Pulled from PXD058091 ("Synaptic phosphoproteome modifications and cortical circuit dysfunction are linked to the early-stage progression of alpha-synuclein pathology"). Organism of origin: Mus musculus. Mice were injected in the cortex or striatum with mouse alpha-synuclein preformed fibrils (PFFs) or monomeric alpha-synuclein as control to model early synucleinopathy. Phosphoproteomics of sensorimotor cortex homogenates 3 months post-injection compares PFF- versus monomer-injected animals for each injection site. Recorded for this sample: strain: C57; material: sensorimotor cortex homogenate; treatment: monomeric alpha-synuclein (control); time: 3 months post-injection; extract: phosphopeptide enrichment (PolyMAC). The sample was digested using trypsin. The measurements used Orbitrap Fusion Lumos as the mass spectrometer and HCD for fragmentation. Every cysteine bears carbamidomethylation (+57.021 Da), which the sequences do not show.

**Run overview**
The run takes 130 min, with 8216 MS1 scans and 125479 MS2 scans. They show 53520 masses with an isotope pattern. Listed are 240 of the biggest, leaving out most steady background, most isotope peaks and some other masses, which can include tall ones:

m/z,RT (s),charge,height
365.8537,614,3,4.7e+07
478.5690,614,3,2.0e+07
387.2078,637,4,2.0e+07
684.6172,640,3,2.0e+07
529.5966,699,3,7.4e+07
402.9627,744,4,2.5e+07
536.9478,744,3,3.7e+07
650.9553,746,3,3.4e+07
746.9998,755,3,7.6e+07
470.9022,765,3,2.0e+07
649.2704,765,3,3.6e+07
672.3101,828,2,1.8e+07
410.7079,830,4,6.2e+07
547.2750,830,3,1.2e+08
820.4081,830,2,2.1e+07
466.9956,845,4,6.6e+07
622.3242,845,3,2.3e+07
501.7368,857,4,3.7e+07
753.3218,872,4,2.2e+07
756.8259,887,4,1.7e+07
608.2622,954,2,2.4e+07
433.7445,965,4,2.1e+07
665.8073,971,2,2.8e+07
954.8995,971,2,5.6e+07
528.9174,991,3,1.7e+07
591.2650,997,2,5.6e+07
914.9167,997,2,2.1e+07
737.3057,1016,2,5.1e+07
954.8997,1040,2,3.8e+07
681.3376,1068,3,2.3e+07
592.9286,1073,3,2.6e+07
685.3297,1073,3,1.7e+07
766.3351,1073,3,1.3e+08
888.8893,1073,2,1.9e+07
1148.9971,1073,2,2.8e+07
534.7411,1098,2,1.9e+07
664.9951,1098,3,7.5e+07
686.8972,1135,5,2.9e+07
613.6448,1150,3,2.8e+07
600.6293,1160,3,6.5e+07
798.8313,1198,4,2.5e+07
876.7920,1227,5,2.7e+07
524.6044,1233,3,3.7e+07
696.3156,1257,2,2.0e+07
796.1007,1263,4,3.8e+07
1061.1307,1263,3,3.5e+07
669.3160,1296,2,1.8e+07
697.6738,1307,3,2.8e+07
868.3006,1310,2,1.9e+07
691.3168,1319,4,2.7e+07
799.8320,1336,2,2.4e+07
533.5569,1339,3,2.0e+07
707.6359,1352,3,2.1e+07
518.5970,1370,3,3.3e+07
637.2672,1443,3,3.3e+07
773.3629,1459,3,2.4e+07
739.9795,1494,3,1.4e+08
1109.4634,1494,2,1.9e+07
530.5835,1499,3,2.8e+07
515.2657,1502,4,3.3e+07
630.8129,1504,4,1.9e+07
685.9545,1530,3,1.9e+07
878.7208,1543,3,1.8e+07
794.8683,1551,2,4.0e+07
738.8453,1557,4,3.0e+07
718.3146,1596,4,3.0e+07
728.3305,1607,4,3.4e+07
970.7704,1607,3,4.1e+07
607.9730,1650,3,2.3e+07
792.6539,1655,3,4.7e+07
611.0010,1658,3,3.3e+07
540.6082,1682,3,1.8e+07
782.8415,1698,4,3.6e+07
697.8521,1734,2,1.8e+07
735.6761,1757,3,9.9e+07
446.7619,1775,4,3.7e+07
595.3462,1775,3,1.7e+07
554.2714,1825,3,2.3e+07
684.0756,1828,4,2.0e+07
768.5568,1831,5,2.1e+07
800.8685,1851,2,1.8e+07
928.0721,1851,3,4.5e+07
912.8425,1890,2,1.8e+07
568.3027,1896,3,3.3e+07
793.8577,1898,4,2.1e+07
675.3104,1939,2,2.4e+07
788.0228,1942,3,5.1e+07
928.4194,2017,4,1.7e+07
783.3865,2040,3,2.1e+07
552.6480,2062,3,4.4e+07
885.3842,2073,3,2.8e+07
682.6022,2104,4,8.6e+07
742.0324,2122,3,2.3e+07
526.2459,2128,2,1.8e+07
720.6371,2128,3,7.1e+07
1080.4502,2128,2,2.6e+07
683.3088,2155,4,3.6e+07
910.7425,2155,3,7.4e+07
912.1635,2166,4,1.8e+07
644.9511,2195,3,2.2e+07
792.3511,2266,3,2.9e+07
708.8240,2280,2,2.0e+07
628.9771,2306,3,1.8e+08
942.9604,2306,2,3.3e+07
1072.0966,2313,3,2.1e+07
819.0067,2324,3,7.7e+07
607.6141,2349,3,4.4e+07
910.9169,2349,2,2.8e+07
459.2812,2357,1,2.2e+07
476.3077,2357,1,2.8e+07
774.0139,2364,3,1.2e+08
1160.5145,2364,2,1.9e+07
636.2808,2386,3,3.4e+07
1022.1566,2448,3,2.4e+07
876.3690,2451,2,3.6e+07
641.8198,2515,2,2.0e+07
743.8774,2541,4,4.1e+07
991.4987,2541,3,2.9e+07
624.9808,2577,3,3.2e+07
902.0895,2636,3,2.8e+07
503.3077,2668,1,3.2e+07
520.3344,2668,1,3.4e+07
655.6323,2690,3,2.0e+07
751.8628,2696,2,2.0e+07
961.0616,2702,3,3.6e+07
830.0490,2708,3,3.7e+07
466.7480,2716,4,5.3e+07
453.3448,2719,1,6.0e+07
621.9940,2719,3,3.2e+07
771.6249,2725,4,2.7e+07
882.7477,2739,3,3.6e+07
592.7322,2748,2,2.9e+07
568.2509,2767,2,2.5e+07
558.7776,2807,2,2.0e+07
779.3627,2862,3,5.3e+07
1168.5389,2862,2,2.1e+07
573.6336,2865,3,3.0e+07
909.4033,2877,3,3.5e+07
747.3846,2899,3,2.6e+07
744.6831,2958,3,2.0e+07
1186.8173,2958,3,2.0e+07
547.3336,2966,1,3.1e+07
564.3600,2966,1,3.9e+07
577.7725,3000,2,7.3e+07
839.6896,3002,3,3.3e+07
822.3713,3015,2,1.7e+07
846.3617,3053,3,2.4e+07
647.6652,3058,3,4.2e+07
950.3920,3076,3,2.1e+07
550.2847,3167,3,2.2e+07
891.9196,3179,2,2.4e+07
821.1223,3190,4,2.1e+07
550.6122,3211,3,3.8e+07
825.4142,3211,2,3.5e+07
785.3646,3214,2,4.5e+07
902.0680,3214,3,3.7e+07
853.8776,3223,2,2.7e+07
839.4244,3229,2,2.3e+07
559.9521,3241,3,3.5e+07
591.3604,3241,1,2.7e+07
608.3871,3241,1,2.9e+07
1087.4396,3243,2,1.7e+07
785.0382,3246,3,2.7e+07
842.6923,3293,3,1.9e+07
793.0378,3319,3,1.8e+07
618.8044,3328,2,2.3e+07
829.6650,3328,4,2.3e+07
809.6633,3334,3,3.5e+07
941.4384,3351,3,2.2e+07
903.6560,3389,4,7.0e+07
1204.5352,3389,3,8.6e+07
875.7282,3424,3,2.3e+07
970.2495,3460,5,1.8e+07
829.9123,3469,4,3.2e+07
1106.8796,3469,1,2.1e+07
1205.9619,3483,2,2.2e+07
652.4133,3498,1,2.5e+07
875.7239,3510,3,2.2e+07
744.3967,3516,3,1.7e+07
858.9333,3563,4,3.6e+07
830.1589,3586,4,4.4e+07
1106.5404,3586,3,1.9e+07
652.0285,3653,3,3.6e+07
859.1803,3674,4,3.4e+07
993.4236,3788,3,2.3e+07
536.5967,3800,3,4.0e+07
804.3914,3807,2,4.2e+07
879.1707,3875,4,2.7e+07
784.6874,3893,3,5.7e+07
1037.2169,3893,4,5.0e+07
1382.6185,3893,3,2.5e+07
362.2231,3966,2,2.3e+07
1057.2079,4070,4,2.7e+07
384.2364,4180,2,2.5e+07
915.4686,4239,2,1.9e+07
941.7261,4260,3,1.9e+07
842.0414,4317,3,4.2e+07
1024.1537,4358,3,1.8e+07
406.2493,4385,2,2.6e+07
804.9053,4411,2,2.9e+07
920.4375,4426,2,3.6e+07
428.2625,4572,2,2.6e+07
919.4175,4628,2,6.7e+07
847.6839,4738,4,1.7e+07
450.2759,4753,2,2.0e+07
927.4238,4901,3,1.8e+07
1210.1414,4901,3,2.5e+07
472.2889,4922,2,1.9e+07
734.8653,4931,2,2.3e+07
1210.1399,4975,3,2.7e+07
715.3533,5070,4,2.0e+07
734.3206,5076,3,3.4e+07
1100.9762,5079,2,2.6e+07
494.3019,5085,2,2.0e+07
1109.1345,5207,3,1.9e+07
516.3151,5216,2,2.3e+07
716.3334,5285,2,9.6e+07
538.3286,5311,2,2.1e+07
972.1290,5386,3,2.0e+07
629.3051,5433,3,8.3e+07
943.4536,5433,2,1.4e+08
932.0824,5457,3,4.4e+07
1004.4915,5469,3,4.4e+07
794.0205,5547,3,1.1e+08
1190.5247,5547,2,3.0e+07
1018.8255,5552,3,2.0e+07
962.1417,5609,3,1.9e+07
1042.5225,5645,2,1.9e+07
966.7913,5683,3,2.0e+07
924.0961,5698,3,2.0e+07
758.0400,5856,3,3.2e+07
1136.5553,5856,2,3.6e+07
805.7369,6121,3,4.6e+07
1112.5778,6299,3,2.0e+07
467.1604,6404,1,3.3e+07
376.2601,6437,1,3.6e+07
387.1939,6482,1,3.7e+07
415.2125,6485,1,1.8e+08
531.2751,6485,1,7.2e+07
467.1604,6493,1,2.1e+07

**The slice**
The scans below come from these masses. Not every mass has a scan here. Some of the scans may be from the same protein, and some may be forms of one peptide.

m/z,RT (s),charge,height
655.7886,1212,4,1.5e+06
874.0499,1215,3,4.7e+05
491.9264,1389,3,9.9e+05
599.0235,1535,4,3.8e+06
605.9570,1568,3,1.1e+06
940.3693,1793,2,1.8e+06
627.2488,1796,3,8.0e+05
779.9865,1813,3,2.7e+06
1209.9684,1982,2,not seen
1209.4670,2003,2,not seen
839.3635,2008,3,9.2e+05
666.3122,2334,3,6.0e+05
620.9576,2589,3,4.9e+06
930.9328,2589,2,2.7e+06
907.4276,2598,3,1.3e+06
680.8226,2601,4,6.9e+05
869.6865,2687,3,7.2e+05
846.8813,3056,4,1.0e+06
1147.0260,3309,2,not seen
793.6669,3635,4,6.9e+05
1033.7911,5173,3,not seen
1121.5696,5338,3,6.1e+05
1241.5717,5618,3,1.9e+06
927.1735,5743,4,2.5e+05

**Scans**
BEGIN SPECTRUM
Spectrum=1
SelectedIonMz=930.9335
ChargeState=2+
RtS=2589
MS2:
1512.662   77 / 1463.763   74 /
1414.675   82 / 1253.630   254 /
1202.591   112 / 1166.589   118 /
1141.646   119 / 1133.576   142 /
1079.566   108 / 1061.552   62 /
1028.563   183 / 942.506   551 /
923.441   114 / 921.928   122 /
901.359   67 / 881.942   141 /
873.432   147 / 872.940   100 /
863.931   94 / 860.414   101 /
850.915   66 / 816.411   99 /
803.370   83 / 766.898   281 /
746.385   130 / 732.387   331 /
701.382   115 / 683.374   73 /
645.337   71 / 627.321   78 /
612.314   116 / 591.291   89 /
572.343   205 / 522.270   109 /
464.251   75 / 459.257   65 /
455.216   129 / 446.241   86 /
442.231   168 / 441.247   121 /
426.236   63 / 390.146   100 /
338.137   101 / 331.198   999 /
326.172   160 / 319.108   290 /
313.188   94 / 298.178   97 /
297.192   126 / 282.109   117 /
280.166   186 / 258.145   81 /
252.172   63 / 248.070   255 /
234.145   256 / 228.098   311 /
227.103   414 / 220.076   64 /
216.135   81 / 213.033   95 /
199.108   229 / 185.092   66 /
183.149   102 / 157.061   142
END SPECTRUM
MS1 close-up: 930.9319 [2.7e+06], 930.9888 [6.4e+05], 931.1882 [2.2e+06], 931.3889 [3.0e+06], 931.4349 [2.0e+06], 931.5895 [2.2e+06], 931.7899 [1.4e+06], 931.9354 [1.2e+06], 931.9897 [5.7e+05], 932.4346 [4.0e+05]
Fragment annotation: 185.09 [int(PS)], 216.14 [y2-H2O], 234.15 [y2], 280.17 [int(PIS-H2O)], 298.18 [int(PIS)], 313.19 [y3-H2O], 331.20 [y3], 441.25 [y4-H2O], 442.23 [y4-NH3], 459.26 [y4], 522.27 [int(PISSH)], 612.31 [int(PVTWQ)], 627.32 [y11^2], 645.34 [y5], 732.39 [y13^2], 746.39 [y6], 766.90 [y14-H3PO4^2], 881.94 [prec-H3PO4^2], 921.93 [prec-H2O^2], 942.51 [y8], 1061.55 [y9-H2O], 1079.57 [y9], 1166.59 [y10], 1253.63 [y11], 1463.76 [y13], 1512.66 [b13-H2O]
Top hit: ETS(+79.97)PISSHPVTWQPSK
Reliability: almost certain
From: Regulating synaptic membrane exocytosis protein 1 (Rims1, Q99NE5)

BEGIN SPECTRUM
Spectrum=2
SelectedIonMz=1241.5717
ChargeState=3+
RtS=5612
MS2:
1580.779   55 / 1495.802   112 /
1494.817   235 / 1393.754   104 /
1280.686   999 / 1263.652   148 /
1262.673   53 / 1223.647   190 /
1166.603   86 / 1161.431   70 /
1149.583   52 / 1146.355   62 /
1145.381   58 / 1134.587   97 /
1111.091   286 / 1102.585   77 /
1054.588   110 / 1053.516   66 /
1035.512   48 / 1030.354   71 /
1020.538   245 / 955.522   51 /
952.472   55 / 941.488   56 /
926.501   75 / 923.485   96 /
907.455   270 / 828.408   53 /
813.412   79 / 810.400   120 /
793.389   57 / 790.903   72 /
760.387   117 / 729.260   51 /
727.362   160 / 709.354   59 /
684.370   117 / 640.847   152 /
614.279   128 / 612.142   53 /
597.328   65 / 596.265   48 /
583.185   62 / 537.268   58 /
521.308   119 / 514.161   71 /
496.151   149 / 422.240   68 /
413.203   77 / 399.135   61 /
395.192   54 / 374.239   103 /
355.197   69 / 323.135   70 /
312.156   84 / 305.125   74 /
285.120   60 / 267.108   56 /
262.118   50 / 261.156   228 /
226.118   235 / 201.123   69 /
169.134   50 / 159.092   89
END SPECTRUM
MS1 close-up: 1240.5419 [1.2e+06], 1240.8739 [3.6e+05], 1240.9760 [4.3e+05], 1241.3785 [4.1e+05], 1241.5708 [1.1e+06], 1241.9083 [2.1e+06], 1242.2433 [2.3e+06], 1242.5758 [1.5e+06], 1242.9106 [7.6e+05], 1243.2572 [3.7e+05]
Fragment annotation: 226.12 [int(PQ)], 261.16 [y2], 262.12 [int(NF)], 285.12 [b3-H3PO4], 312.16 [int(PVD)], 355.20 [int(PEK)], 374.24 [y3], 413.20 [int(PVDT)], 422.24 [int(PQPV)], 521.31 [y4], 537.27 [int(PQPVD)], 597.33 [int(PEKLE)], 612.14 [b5-NH3], 614.28 [int(PVDTSN)], 640.85 [y10^2], 684.37 [y5], 760.39 [int(PEKLEY)], 813.41 [y6], 926.50 [y7], 955.52 [y16^2], 1054.59 [y8], 1102.59 [y19-NH3^2], 1111.09 [y19^2], 1166.60 [y9-NH3], 1223.65 [y21^2], 1262.67 [y10-H2O], 1263.65 [y10-NH3], 1280.69 [y10], 1494.82 [y12]
Top hit: QSS(+79.97)MDSEGNFNPQPVDTSNITIPEKLEYFINK
Reliability: about even
Competing matches: QS(+79.97)SMDSEGNFNPQPVDTSNITIPEKLEYFINK [about even]; QSSMDS(+79.97)EGNFNPQPVDTSNITIPEKLEYFINK [less likely]
From: Ryanodine receptor 2 (Ryr2, E9Q401)

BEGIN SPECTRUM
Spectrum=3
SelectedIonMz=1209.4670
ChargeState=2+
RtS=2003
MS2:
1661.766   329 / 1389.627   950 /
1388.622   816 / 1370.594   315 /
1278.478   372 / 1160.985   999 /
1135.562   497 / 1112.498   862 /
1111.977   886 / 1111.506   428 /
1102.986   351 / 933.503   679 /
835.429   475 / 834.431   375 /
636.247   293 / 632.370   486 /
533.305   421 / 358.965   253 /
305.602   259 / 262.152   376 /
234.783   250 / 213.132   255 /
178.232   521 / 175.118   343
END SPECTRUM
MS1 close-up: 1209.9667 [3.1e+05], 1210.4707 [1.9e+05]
Fragment annotation: 175.12 [y1], 262.15 [y2], 533.31 [y5], 632.37 [y6], 834.43 [y8], 933.50 [y9], 1135.56 [y11]
Top hit: SCDNASAKS(+79.97)S(+79.97)DSDVSDVSAISR
Reliability: less likely
Competing matches: S(+79.97)CDNASAKS(+79.97)SDSDVSDVSAISR [less likely]; S(+79.97)CDNAS(+79.97)AKSSDSDVSDVSAISR [less likely]; S(+79.97)CDNASAKSS(+79.97)DSDVSDVSAISR [less likely]
From: Regulating synaptic membrane exocytosis protein 1 (Rims1, Q99NE5), if the peptide is right

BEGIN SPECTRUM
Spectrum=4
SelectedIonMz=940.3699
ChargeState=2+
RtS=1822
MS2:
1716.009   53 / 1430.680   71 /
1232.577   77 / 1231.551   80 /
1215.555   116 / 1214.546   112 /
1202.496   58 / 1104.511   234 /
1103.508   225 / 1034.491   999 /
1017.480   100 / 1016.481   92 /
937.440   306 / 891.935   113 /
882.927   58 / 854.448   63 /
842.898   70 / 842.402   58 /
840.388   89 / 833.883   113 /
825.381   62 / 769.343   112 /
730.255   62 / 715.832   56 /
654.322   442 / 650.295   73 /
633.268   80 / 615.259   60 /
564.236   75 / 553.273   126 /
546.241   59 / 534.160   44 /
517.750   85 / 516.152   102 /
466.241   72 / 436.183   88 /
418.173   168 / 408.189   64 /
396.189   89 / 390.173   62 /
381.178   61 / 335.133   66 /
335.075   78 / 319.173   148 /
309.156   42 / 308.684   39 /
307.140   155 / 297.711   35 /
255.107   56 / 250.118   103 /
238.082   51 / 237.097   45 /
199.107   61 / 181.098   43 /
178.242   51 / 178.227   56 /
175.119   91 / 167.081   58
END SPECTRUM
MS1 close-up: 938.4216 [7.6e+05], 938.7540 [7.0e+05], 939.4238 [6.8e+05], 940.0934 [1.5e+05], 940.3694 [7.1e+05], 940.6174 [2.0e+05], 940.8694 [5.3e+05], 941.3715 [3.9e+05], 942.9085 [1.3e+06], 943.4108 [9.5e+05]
Fragment annotation: 175.12 [y1], 181.10 [int(PT-H2O)], 199.11 [int(PT)], 255.11 [b3-H3PO4], 319.17 [y3], 335.08 [b3-H2O], 381.18 [int(PPAD)], 466.24 [y4], 517.75 [y10^2], 534.16 [b5-NH3], 553.27 [y5], 654.32 [y6], 769.34 [y7], 840.39 [y8], 937.44 [y9], 1016.48 [y10-H2O], 1017.48 [y10-H2O+i], 1034.49 [y10], 1103.51 [y11-H3PO4], 1104.51 [y11-H3PO4+i]
Top hit: QGS(+79.97)PTQS(+79.97)PPADTSFGSR
Reliability: almost certain
From: Regulating synaptic membrane exocytosis protein 1 (Rims1, Q99NE5)

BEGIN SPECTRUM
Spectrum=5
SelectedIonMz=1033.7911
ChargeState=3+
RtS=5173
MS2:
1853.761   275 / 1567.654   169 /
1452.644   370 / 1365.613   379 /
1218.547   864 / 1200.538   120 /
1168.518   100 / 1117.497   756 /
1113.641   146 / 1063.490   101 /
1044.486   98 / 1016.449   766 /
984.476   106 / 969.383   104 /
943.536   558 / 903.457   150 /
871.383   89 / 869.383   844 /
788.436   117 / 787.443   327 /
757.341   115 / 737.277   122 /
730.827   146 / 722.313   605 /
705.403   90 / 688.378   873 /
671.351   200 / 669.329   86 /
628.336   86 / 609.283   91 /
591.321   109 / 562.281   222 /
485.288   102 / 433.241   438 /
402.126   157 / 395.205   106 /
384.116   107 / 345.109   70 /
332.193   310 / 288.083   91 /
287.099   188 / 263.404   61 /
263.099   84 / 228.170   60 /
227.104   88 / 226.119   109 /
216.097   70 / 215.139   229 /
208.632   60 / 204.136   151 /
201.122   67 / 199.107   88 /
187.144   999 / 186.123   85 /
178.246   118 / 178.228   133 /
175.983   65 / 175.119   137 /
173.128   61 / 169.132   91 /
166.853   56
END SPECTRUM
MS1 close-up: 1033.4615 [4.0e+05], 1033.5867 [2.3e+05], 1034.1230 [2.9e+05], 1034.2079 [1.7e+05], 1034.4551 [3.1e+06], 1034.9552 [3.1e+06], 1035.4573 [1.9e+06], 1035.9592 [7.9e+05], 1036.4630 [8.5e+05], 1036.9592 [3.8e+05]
Fragment annotation: 175.12 [y1], 216.10 [b2], 288.08 [int(DDG)], 395.21 [y3], 485.29 [b4], 591.32 [y5], 669.33 [b6-H3PO4], 671.35 [y6-NH3], 688.38 [y6], 787.44 [y7], 871.38 [b8-H3PO4], 943.54 [y9], 984.48 [b9-H3PO4], 1113.64 [y11]
Top hit: SQRIS(+79.97)DSDIS(+79.97)DYEVDDGIGVVPPVGYR picked at isotope +1
Reliability: less likely
Competing matches: SQRIS(+79.97)DSDISDY(+79.97)EVDDGIGVVPPVGYR picked at isotope +1 [less likely]; SQRISDS(+79.97)DIS(+79.97)DYEVDDGIGVVPPVGYR picked at isotope +1 [less likely]; SQRISDS(+79.97)DISDY(+79.97)EVDDGIGVVPPVGYR picked at isotope +1 [less likely]
From: Regulating synaptic membrane exocytosis protein 1 (Rims1, Q99NE5), if the peptide is right

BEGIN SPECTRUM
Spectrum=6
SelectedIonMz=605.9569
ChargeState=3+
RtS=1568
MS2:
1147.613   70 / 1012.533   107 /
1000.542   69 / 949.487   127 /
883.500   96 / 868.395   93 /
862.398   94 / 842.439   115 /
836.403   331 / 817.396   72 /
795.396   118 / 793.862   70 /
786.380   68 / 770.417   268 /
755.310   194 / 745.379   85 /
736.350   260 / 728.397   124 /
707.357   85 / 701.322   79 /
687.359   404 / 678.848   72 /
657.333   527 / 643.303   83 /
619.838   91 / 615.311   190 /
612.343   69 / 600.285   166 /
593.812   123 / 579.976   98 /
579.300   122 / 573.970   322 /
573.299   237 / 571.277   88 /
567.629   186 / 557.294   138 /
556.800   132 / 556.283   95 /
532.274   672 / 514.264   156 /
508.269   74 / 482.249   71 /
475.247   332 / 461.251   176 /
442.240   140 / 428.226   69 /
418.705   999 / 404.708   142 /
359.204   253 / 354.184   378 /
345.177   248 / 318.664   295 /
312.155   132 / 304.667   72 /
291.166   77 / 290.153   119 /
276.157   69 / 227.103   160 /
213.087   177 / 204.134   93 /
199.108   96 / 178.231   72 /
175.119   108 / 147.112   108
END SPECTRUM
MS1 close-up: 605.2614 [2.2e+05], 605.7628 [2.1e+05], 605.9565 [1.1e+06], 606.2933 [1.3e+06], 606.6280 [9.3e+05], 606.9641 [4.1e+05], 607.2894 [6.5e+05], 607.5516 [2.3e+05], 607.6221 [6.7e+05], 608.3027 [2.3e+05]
Fragment annotation: 147.11 [y1], 204.13 [y2], 291.17 [y3], 345.18 [b3], 514.26 [y6-H2O], 532.27 [y6], 571.28 [b5], 573.30 [prec-H3PO4^3], 593.81 [b11-H3PO4^2], 600.29 [prec-NH3^3], 615.31 [y7-H3PO4], 687.36 [y14-H3PO4^2], 701.32 [b6-NH3], 728.40 [y8-H3PO4], 736.35 [y14^2], 786.38 [b16-H3PO4^2], 793.86 [y15^2], 795.40 [y16-H3PO4^2], 862.40 [b8], 1000.54 [y11-H3PO4], 1147.61 [y12-H3PO4]
Top hit: KTDPEFSGKLT(+79.97)PGSSGK
Reliability: almost certain
From: G protein-regulated inducer of neurite outgrowth 1 (Gprin1, Q3UNH4)

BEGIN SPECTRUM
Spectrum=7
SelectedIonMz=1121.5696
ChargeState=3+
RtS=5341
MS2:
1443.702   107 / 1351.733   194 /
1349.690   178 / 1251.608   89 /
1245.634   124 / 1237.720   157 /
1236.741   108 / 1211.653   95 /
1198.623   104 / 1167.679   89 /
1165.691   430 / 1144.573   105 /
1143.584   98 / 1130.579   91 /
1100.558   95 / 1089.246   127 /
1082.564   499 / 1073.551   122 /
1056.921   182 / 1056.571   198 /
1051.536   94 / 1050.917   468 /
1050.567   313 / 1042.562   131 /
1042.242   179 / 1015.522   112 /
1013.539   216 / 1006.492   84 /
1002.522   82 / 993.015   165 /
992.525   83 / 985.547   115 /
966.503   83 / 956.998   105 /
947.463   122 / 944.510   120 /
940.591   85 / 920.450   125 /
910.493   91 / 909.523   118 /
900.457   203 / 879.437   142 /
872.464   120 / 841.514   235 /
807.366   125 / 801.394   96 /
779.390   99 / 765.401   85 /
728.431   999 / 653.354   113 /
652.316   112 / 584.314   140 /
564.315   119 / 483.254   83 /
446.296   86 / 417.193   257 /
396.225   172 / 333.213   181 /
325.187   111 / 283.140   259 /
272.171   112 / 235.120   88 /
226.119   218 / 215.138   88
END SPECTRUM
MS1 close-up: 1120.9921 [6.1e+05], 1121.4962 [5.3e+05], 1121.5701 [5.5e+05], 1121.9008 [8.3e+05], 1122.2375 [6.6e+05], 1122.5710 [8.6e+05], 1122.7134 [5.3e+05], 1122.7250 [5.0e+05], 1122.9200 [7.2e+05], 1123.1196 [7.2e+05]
Fragment annotation: 215.14 [y4-NH3^2], 226.12 [int(PGA)], 283.14 [int(PGQ)], 325.19 [int(PQV)], 333.21 [y3], 396.23 [int(APQV)], 417.19 [b3], 446.30 [y4], 483.25 [int(PGQLS)], 728.43 [y7], 801.39 [b7], 841.51 [y8], 872.46 [a8], 900.46 [b8], 909.52 [y18^2], 940.59 [y9], 985.55 [a9], 993.02 [y19^2], 1013.54 [b9], 1082.56 [b10-H3PO4], 1165.69 [y11], 1236.74 [y12], 1351.73 [y13]
Top hit: MERPSISVIS(+79.97)PTS(+79.97)PGALKDAPQVLPGQLSVK
Reliability: more likely than not
Competing matches: MERPSISVISPT(+79.97)S(+79.97)PGALKDAPQVLPGQLSVK [less likely]; MERPSISVIS(+79.97)PT(+79.97)SPGALKDAPQVLPGQLSVK [less likely]
From: Regulating synaptic membrane exocytosis protein 1 (Rims1, Q99NE5)

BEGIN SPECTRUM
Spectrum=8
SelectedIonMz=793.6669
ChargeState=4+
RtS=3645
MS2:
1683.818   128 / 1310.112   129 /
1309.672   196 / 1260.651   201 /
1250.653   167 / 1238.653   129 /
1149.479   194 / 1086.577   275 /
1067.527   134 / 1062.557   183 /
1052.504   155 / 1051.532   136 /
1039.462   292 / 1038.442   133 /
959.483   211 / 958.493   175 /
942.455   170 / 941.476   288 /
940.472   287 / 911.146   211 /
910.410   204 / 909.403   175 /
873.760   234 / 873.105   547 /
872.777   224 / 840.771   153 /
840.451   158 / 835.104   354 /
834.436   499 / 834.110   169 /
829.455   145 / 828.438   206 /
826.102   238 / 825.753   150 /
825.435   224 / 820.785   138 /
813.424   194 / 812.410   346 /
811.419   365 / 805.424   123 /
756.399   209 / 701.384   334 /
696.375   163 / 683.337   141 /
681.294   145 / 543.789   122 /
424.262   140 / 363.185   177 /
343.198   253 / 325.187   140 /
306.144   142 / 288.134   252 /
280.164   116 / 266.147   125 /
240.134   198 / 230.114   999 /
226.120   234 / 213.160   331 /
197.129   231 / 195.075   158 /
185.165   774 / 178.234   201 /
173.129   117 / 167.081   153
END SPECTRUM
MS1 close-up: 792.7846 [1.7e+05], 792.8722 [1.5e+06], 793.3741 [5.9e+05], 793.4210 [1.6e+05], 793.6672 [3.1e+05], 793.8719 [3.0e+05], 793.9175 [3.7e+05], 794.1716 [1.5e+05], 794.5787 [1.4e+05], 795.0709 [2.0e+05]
Fragment annotation: 185.17 [a2], 213.16 [b2], 226.12 [int(PGA)], 230.11 [int(GAT)], 325.19 [int(ITQ-H2O)], 343.20 [int(ITQ)], 363.19 [y3], 424.26 [b4-H2O], 543.79 [y9^2], 701.38 [y6], 756.40 [y13^2], 811.42 [y7-H2O], 812.41 [y7-NH3], 829.46 [y7], 872.78 [y24^3], 873.11 [y24^3+i], 940.47 [y8-H2O], 941.48 [y8-NH3], 958.49 [y8], 1086.58 [y9]
Top hit: VITQIPGATS(+79.97)PGKVETPSLQKEQPQLSEK picked at isotope +1
Reliability: about even
Competing matches: VIT(+79.97)QIPGATSPGKVETPSLQKEQPQLSEK picked at isotope +1 [less likely]; VITQIPGATSPGKVET(+79.97)PSLQKEQPQLSEK picked at isotope +1 [less likely]; VITQIPGAT(+79.97)SPGKVETPSLQKEQPQLSEK picked at isotope +1 [less likely]
From: G protein-regulated inducer of neurite outgrowth 1 (Gprin1, Q3UNH4)

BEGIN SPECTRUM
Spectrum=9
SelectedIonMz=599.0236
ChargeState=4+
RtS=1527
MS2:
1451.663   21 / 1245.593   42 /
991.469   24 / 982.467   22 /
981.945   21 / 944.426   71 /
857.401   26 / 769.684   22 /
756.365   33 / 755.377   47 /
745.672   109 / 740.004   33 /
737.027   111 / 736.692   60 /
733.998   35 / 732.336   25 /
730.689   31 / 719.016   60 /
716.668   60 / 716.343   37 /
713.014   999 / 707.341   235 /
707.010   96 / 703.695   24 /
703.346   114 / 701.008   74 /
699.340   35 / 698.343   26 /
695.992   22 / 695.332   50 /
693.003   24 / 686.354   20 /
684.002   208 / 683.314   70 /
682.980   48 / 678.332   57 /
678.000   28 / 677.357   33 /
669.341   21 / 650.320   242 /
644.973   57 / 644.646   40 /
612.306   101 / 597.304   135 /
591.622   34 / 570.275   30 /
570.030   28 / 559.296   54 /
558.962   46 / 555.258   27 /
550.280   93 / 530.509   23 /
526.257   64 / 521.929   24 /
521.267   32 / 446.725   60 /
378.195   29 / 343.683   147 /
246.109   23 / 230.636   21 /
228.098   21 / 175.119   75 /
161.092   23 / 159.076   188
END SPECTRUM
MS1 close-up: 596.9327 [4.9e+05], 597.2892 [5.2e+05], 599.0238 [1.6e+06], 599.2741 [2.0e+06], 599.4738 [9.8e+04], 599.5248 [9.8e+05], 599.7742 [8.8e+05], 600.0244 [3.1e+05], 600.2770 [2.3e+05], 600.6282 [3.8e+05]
Fragment annotation: 159.08 [b2], 175.12 [y1], 228.10 [b3-H2O], 230.64 [y3^2], 246.11 [b3], 343.68 [y5^2], 378.20 [y6-H3PO4^2], 446.73 [y7-H3PO4^2], 591.62 [y14^3], 597.30 [y10-H3PO4^2], 644.97 [y15^3], 669.34 [y5-NH3], 682.98 [y16^3], 683.31 [y16^3+i], 686.35 [y5], 703.35 [y12-H3PO4^2], 716.67 [y17^3], 745.67 [y18^3], 755.38 [y6-H3PO4]
Top hit: SASTNCLRPDTSLHS(+79.97)PERER
Reliability: almost certain
From: Regulating synaptic membrane exocytosis protein 1 (Rims1, Q99NE5)

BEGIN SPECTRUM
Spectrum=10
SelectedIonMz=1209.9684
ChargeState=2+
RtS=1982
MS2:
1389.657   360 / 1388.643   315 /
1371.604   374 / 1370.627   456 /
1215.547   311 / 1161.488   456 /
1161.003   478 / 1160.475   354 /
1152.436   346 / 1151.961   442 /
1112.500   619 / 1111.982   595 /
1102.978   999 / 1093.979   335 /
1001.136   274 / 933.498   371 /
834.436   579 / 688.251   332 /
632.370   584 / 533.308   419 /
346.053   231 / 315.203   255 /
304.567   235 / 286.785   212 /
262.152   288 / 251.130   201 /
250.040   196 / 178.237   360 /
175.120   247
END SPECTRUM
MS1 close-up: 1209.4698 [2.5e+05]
Fragment annotation: 175.12 [y1], 262.15 [y2], 533.31 [y5], 632.37 [y6], 688.25 [b7-H2O], 834.44 [y8], 933.50 [y9], 1160.48 [prec-H3PO4^2], 1215.55 [y11]
Top hit: SCDNASAKSS(+79.97)DS(+79.97)DVSDVSAISR picked at isotope +1
Reliability: less likely
Competing matches: SCDNASAKS(+79.97)SDS(+79.97)DVSDVSAISR picked at isotope +1 [less likely]; S(+79.97)CDNASAKSSDS(+79.97)DVSDVSAISR picked at isotope +1 [less likely]; S(+79.97)CDNASAKSS(+79.97)DSDVSDVSAISR picked at isotope +1 [less likely]
From: Regulating synaptic membrane exocytosis protein 1 (Rims1, Q99NE5), if the peptide is right

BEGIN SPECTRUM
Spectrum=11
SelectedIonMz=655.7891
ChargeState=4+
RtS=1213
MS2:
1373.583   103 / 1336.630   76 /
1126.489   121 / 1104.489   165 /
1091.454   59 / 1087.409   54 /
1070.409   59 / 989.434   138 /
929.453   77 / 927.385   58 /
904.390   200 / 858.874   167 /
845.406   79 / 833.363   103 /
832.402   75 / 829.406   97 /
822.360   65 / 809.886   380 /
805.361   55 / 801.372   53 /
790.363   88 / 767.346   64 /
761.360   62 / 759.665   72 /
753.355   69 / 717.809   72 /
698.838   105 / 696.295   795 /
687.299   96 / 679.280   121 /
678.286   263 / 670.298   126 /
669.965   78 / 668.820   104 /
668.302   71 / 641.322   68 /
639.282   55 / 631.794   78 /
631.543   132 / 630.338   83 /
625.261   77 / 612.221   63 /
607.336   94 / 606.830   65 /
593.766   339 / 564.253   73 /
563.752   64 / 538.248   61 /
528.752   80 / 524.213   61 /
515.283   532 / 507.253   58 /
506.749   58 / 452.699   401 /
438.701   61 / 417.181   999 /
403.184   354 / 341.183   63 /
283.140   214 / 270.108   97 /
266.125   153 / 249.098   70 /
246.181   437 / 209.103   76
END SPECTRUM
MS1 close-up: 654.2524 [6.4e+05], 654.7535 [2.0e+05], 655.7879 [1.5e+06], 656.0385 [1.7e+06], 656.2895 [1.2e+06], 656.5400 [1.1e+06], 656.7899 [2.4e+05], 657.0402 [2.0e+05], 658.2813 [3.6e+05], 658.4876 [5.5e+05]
Fragment annotation: 209.10 [int(AH)], 246.18 [y2], 249.10 [b2-NH3], 266.13 [b2], 270.11 [int(PGD)], 283.14 [int(PGQ)], 417.18 [b7^2], 452.70 [b8^2], 515.28 [y5], 524.21 [b4], 563.75 [y11-H3PO4^2], 564.25 [y11-H3PO4^2+i], 593.77 [b11^2], 625.26 [b5], 630.34 [int(PGQPLH)], 641.32 [y7-H3PO4], 668.30 [a6], 668.82 [y13-H3PO4^2], 678.29 [b6-H2O], 696.30 [b6], 698.84 [b13^2], 717.81 [y13^2], 761.36 [y15-H3PO4^2], 805.36 [a7], 809.89 [y16-H3PO4^2], 829.41 [y9-H3PO4], 833.36 [b7], 845.41 [y17-H3PO4^2], 858.87 [y16^2], 904.39 [b8], 927.39 [y9], 989.43 [y10-H3PO4], 1087.41 [y10], 1104.49 [y21-H2O^2], 1126.49 [y11-H3PO4], 1336.63 [y13-H3PO4]
Top hit: HQEETAHAPGQPLHCSTGS(+79.97)PGDVK
Reliability: highly likely
Competing matches: HQEETAHAPGQPLHCS(+79.97)TGSPGDVK [less likely]; HQEETAHAPGQPLHCST(+79.97)GSPGDVK [less likely]
From: Sickle tail protein (Skt, A2AQ25)

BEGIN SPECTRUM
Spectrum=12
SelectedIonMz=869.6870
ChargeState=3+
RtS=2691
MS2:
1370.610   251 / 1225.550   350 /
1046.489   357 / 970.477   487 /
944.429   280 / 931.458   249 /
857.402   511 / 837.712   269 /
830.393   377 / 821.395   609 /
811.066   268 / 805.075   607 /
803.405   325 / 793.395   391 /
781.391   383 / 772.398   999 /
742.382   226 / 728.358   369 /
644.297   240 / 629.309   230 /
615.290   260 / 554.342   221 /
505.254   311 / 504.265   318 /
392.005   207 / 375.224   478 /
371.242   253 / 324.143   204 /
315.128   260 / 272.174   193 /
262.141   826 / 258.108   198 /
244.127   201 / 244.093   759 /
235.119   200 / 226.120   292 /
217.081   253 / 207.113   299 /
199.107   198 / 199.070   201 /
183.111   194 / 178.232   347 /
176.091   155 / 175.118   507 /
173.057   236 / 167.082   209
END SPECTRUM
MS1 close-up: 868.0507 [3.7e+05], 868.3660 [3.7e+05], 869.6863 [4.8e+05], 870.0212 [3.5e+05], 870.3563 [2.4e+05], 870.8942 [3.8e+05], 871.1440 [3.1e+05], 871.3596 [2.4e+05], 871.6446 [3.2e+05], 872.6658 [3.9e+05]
Fragment annotation: 173.06 [b2], 244.09 [b3], 244.13 [y2-H2O], 258.11 [int(DAA)], 262.14 [y2], 315.13 [b4], 375.22 [y3], 504.27 [y4], 615.29 [y5-NH3], 728.36 [b8], 830.39 [y7-H3PO4], 857.40 [b9], 944.43 [y8-H3PO4], 970.48 [b10], 1370.61 [b14-H3PO4]
Top hit: GDAAGDKLELSEDS(+79.97)PNS(+79.97)EQELDK
Reliability: more likely than not
Competing matches: GDAAGDKLELS(+79.97)EDSPNS(+79.97)EQELDK [less likely]
From: Sickle tail protein (Skt, A2AQ25)

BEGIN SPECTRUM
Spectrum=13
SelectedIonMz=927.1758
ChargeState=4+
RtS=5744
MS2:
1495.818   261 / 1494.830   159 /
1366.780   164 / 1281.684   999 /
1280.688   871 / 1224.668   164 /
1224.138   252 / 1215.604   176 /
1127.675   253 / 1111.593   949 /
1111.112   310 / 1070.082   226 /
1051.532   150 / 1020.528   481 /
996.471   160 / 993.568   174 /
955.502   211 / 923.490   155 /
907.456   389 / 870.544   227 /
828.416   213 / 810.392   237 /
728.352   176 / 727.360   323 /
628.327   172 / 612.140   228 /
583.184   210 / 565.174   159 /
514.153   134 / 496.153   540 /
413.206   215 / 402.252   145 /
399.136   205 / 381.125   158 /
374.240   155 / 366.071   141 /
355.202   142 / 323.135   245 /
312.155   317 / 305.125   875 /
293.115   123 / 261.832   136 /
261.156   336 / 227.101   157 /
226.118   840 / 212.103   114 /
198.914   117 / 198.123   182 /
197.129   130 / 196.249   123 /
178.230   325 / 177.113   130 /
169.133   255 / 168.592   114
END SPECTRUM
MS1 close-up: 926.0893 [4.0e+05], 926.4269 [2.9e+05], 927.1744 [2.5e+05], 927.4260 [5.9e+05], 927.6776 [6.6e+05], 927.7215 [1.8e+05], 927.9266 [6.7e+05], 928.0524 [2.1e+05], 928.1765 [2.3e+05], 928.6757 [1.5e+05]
Fragment annotation: 261.16 [y2], 366.07 [b3], 374.24 [y3], 399.14 [b4-H3PO4], 514.15 [b5-H3PO4], 612.14 [b5], 1111.11 [y19^2], 1280.69 [y10], 1281.68 [y10+i], 1494.83 [y12]
Top hit: (-17.03)-QS(+79.97)SMDSEGNFNPQPVDTSNITIPEKLEYFINK
Reliability: about even
Competing matches: (-17.03)-QSS(+79.97)MDSEGNFNPQPVDTSNITIPEKLEYFINK [about even]
From: Ryanodine receptor 2 (Ryr2, E9Q401)

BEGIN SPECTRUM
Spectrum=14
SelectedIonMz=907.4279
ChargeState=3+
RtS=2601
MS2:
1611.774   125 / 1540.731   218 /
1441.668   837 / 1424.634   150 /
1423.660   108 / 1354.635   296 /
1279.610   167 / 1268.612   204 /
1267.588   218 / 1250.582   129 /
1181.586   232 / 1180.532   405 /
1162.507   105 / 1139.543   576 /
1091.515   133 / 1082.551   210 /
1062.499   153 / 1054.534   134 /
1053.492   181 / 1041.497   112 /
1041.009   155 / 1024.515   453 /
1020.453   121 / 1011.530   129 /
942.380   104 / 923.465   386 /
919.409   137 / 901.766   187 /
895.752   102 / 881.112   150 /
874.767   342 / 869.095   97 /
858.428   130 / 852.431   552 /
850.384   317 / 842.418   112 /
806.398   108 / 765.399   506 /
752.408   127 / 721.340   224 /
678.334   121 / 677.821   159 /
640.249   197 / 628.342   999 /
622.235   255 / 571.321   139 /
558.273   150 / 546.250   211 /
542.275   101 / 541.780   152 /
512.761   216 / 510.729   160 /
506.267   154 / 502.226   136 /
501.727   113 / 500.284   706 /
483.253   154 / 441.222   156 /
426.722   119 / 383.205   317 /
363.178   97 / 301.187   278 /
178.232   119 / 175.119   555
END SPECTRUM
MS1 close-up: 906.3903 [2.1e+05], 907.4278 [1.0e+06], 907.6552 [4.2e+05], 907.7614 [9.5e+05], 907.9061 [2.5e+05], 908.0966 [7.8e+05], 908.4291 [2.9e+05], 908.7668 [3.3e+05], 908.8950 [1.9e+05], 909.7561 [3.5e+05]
Fragment annotation: 175.12 [y1], 363.18 [int(HGAP)], 383.21 [y7^2], 426.72 [y8^2], 441.22 [b4-H3PO4], 483.25 [y4-NH3], 500.28 [y4], 506.27 [b10-H3PO4^2], 510.73 [b9-H2O^2], 512.76 [y10^2], 541.78 [b11-H3PO4^2], 542.28 [b5-H3PO4], 546.25 [b10-H2O^2], 571.32 [y5], 622.24 [b5-H2O], 628.34 [y6], 640.25 [b5], 677.82 [y13^2], 721.34 [y14^2], 752.41 [b7-H3PO4], 765.40 [y7], 806.40 [y16^2], 850.38 [b7], 852.43 [y8], 874.77 [prec-H3PO4^3], 919.41 [b8-H2O], 923.47 [y9], 1011.53 [b10-H3PO4], 1020.45 [b9-H2O], 1024.52 [y10], 1041.01 [y21^2], 1082.55 [b11-H3PO4], 1139.54 [y11], 1180.53 [b11], 1250.58 [y12-NH3], 1267.59 [y12], 1279.61 [b12], 1354.64 [y13], 1423.66 [y14-H2O], 1424.63 [y14-NH3], 1441.67 [y14], 1540.73 [y15], 1611.77 [y16]
Top hit: SRS(+79.97)QTPLSTAAVSSQDTASHGAPLDR
Reliability: highly likely
Competing matches: S(+79.97)RSQTPLSTAAVSSQDTASHGAPLDR [less likely]
From: Regulating synaptic membrane exocytosis protein 1 (Rims1, Q99NE5)

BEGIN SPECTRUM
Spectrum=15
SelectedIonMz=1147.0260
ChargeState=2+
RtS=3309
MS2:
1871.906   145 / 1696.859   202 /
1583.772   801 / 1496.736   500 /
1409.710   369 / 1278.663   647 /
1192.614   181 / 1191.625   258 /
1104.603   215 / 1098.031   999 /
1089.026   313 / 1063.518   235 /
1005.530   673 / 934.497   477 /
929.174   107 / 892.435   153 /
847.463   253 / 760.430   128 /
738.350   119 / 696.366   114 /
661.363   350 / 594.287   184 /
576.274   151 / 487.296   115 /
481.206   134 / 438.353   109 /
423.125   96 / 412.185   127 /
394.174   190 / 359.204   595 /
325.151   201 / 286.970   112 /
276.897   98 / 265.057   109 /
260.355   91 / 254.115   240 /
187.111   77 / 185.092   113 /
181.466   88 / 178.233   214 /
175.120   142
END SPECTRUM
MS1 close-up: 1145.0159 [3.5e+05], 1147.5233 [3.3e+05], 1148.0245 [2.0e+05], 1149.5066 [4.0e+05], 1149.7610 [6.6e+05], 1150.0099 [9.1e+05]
Fragment annotation: 175.12 [y1], 185.09 [b2], 254.12 [b3-H3PO4], 265.06 [int(PS(+79.97))], 325.15 [b4-H3PO4], 359.20 [y3], 412.19 [b5-H3PO4], 423.13 [b4], 487.30 [y4], 661.36 [y6], 760.43 [y7], 847.46 [y8], 892.44 [y18^2], 934.50 [y9], 1005.53 [y10], 1098.03 [prec-H3PO4^2], 1104.60 [y11], 1191.63 [y12], 1278.66 [y13], 1409.71 [y14], 1496.74 [y15], 1583.77 [y16], 1696.86 [y17]
Top hit: SPS(+79.97)ASSLSSMSSVASSVSSKPSR
Reliability: about even
Competing matches: S(+79.97)PSASSLSSMSSVASSVSSKPSR [less likely]; SPSAS(+79.97)SLSSMSSVASSVSSKPSR [less likely]
From: CAP-Gly domain-containing linker protein 1 (Clip1, Q922J3)

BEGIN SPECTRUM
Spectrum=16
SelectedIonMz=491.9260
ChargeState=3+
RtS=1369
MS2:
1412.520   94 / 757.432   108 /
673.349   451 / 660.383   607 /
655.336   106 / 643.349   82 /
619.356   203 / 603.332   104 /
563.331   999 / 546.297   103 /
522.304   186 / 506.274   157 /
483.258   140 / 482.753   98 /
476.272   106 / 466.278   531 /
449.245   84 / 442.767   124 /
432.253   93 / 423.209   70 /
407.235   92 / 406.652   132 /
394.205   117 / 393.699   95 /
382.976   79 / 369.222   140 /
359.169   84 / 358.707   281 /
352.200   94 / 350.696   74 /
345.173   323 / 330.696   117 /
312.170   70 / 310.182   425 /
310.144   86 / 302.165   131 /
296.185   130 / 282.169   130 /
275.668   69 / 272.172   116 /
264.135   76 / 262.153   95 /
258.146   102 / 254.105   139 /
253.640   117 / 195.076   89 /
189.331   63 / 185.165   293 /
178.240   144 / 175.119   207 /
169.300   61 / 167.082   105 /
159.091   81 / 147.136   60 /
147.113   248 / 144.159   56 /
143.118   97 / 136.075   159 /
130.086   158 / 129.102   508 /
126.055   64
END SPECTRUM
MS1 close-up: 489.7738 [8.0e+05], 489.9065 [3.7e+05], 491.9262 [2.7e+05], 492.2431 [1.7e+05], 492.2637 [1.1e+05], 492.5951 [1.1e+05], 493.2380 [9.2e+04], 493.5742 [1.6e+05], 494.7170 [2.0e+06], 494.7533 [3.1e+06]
Fragment annotation: 143.12 [a2], 175.12 [y1], 272.17 [y2], 282.17 [y5^2], 310.18 [b7-H3PO4^2], 330.70 [y6^2], 352.20 [y3-NH3], 358.71 [b8-H3PO4^2], 359.17 [b7^2], 369.22 [y3], 407.24 [b9-H3PO4^2], 466.28 [y4], 476.27 [y9^2], 522.30 [b6-H3PO4], 563.33 [y5], 619.36 [b7-H3PO4], 660.38 [y6], 757.43 [y7]
Top hit: IGGKS(+79.97)PPPPPPPPR
Reliability: almost certain
From: Sickle tail protein (Skt, A2AQ25)

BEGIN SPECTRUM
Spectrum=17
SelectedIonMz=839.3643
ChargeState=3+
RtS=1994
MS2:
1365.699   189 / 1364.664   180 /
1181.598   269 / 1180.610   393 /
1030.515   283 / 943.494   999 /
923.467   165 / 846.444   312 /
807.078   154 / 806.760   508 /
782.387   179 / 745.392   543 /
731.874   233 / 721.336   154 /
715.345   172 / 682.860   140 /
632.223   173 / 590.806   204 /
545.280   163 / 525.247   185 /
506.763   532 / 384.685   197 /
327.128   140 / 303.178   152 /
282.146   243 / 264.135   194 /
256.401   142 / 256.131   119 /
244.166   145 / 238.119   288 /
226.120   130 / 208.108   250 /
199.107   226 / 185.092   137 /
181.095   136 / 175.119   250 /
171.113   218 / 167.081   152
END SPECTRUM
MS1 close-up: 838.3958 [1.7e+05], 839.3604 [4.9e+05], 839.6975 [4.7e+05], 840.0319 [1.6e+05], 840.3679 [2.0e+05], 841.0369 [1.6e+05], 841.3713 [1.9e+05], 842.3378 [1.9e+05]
Fragment annotation: 175.12 [y1], 238.12 [int(SPA-H2O)], 256.13 [int(SPA)], 264.14 [int(PPS-H2O)], 282.15 [int(PPS)], 303.18 [y3], 506.76 [y10-H3PO4^2], 545.28 [y5], 590.81 [y12-H3PO4^2], 745.39 [y7], 846.44 [y8], 943.49 [y9], 1180.61 [y12-H3PO4]
Top hit: AAPTTSSSSS(+79.97)PPSPAS(+79.97)PTSLNQGAR
Reliability: less likely
Competing matches: AAPTTS(+79.97)SSSSPPSPAS(+79.97)PTSLNQGAR [less likely]; AAPTTSSSSSPPS(+79.97)PAS(+79.97)PTSLNQGAR [less likely]; AAPTTSSSS(+79.97)SPPSPAS(+79.97)PTSLNQGAR [less likely]
From: Sickle tail protein (Skt, A2AQ25), if the peptide is right

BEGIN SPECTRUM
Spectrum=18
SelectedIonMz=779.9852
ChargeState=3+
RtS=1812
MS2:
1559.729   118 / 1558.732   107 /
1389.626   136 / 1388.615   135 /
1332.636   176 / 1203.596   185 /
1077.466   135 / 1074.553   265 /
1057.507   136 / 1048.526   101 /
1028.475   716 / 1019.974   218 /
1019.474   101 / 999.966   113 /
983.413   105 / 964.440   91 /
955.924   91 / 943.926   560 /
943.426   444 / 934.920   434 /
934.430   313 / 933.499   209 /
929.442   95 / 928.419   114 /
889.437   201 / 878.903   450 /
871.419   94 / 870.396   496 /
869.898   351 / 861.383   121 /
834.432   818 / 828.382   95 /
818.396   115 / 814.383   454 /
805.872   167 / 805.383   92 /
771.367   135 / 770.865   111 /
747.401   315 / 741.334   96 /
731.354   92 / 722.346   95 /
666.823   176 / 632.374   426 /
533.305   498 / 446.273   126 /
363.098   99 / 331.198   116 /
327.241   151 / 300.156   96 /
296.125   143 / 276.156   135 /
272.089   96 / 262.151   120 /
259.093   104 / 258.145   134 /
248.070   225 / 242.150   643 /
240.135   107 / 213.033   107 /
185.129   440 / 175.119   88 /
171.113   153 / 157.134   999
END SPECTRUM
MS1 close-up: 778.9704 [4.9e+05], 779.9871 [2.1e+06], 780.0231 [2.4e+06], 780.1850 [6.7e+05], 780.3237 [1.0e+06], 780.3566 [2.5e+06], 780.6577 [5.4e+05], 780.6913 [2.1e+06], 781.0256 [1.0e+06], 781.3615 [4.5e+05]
Fragment annotation: 175.12 [y1], 240.14 [int(VSA-H2O)], 248.07 [b2], 258.15 [int(VSA)], 262.15 [y2], 363.10 [b3], 446.27 [y4], 533.31 [y5], 632.37 [y6], 747.40 [y7], 834.43 [y8], 933.50 [y9], 1048.53 [y10]
Top hit: SCDNAS(+79.97)AKSSDSDVSDVSAISR
Reliability: less likely
Competing matches: SCDNASAKSS(+79.97)DSDVSDVSAISR [less likely]; SCDNASAKSSDS(+79.97)DVSDVSAISR [less likely]; SCDNASAKS(+79.97)SDSDVSDVSAISR [less likely]
From: Regulating synaptic membrane exocytosis protein 1 (Rims1, Q99NE5)

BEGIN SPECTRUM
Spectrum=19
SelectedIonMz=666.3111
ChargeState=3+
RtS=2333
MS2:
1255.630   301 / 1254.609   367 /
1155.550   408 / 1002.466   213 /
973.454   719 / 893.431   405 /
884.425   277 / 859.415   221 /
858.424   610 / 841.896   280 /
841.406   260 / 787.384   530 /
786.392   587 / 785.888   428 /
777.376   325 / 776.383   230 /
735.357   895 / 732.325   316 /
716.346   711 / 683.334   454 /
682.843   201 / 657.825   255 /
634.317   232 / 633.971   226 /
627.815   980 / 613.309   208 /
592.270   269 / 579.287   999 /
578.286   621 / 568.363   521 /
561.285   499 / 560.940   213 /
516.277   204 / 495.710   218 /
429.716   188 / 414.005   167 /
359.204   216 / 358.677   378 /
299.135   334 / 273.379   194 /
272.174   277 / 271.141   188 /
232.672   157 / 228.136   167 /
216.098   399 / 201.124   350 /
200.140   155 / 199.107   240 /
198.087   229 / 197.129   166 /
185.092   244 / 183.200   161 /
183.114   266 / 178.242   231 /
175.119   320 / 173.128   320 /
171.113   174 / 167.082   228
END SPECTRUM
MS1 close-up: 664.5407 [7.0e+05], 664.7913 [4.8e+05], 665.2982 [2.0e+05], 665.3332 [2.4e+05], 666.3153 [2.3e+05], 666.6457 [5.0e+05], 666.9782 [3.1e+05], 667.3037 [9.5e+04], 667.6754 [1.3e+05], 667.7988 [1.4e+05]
Fragment annotation: 167.08 [int(SP-H2O)], 173.13 [a2], 175.12 [y1], 183.11 [b2-H2O], 185.09 [int(SP)], 198.09 [int(SQ-H2O)], 200.14 [int(QV-CO)], 201.12 [b2], 216.10 [int(SQ)], 228.14 [int(QV)], 272.17 [y2], 358.68 [y6^2], 359.20 [y3], 429.72 [y8^2], 561.29 [y5-H2O], 578.29 [y11-H3PO4^2], 579.29 [y5], 627.82 [y12-H3PO4^2], 716.35 [y6], 732.33 [y13-NH3^2], 735.36 [y14-H3PO4^2], 785.89 [y15-H3PO4^2], 786.39 [y15-H3PO4^2+i], 787.38 [y7], 841.41 [y8-NH3], 858.42 [y8], 893.43 [y17-H3PO4^2], 973.45 [y9], 1155.55 [y11-H3PO4], 1254.61 [y12-H3PO4]
Top hit: ISQTSQVS(+79.97)IDAAHGYSPR
Reliability: almost certain
From: Ryanodine receptor 2 (Ryr2, E9Q401)

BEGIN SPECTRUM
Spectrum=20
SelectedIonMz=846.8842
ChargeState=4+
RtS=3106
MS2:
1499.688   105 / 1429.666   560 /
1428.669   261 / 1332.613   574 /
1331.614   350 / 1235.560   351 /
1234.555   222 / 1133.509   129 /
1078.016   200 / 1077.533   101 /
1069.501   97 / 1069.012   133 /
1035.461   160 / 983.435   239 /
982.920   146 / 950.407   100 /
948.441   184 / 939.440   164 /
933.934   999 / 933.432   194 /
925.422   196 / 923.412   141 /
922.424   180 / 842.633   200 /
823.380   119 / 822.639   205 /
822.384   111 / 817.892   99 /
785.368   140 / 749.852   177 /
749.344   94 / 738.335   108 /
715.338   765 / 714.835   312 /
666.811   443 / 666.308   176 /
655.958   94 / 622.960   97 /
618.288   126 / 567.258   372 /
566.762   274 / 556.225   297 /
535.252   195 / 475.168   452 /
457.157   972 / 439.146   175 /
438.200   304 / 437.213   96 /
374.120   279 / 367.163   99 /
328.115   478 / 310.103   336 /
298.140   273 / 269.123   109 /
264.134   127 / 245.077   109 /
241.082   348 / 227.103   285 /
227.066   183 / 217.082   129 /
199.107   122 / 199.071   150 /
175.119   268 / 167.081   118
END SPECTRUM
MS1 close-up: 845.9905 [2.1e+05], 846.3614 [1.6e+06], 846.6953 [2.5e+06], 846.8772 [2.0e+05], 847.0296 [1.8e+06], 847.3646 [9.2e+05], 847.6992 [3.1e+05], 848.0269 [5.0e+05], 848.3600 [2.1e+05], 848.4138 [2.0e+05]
Fragment annotation: 269.12 [b2-NH3], 566.76 [y11^2], 817.89 [b15^2], 823.38 [y8], 939.44 [b17^2], 1035.46 [y10], 1077.53 [b20-H3PO4^2]
Top hit: ERPGS(+79.97)TGEGDLVSLRENDMKPPDNTDSASTK picked at isotope +1
Reliability: less likely
Competing matches: ERPGST(+79.97)GEGDLVSLRENDMKPPDNTDSASTK picked at isotope +1 [less likely]; ERPGST(+79.97)GEGDLVSLREN(+0.98)DMKPPDNTDSASTK [less likely]
From: G protein-regulated inducer of neurite outgrowth 1 (Gprin1, Q3UNH4), if the peptide is right

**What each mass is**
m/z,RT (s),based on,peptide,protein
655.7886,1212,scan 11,HQEETAHAPGQPLHCSTGS(+79.97)PGDVK (site uncertain),Skt
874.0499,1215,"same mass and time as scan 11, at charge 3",HQEETAHAPGQPLHCSTGS(+79.97)PGDVK (site uncertain),Skt
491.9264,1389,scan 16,IGGKS(+79.97)PPPPPPPPR,Skt
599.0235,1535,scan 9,SASTNCLRPDTSLHS(+79.97)PERER,Rims1
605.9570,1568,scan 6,KTDPEFSGKLT(+79.97)PGSSGK,Gprin1
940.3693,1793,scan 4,QGS(+79.97)PTQS(+79.97)PPADTSFGSR,Rims1
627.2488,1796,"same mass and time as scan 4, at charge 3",QGS(+79.97)PTQS(+79.97)PPADTSFGSR,Rims1
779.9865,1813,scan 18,SCDNAS(+79.97)AKSSDSDVSDVSAISR (site uncertain),Rims1
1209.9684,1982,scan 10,SCDNASAKSS(+79.97)DS(+79.97)DVSDVSAISR picked at isotope +1 (only a guess),"Rims1, if the peptide is right"
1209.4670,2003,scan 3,SCDNASAKS(+79.97)S(+79.97)DSDVSDVSAISR (only a guess),"Rims1, if the peptide is right"
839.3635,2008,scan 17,AAPTTSSSSS(+79.97)PPSPAS(+79.97)PTSLNQGAR (only a guess),"Skt, if the peptide is right"
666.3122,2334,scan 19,ISQTSQVS(+79.97)IDAAHGYSPR,Ryr2
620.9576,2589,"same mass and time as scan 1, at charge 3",ETS(+79.97)PISSHPVTWQPSK,Rims1
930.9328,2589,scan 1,ETS(+79.97)PISSHPVTWQPSK,Rims1
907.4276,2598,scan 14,SRS(+79.97)QTPLSTAAVSSQDTASHGAPLDR (site uncertain),Rims1
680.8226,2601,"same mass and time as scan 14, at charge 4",SRS(+79.97)QTPLSTAAVSSQDTASHGAPLDR (site uncertain),Rims1
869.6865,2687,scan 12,GDAAGDKLELSEDS(+79.97)PNS(+79.97)EQELDK (site uncertain),Skt
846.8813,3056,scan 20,ERPGS(+79.97)TGEGDLVSLRENDMKPPDNTDSASTK picked at isotope +1 (only a guess),"Gprin1, if the peptide is right"
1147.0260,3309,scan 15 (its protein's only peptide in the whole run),SPS(+79.97)ASSLSSMSSVASSVSSKPSR (site uncertain),Clip1 (rests on one peptide)
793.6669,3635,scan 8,VITQIPGATS(+79.97)PGKVETPSLQKEQPQLSEK picked at isotope +1 (site uncertain),Gprin1
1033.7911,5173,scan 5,SQRIS(+79.97)DSDIS(+79.97)DYEVDDGIGVVPPVGYR picked at isotope +1 (only a guess),"Rims1, if the peptide is right"
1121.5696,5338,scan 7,MERPSISVIS(+79.97)PTS(+79.97)PGALKDAPQVLPGQLSVK (site uncertain),Rims1
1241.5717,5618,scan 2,QSS(+79.97)MDSEGNFNPQPVDTSNITIPEKLEYFINK (site uncertain),Ryr2
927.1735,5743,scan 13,(-17.03)-QS(+79.97)SMDSEGNFNPQPVDTSNITIPEKLEYFINK (site uncertain),Ryr2

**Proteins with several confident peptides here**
- Scans 1, 4, 7, 9, 14 and 18: 6 peptides of Regulating synaptic membrane exocytosis protein 1 (Rims1, Q99NE5). These scans cover residues 239-264, 411-426, 554-584, 885-904, 1021-1037 and 1102-1123 of its 1463 residues. Scans 3, 5 and 10 may belong here too.
- Scans 2, 13 and 19: 2 peptides of Ryanodine receptor 2 (Ryr2, E9Q401). These scans cover residues 2691-2722 and 2806-2823 of its 4966 residues.
- Scans 6 and 8: 2 peptides of G protein-regulated inducer of neurite outgrowth 1 (Gprin1, Q3UNH4). These scans cover residues 246-262 and 567-595 of its 932 residues. Scan 20 may belong here too.
- Scans 11, 12 and 16: 3 peptides of Sickle tail protein (Skt, A2AQ25). These scans cover residues 851-874 and 1022-1058 of its 1946 residues. Scan 17 may belong here too.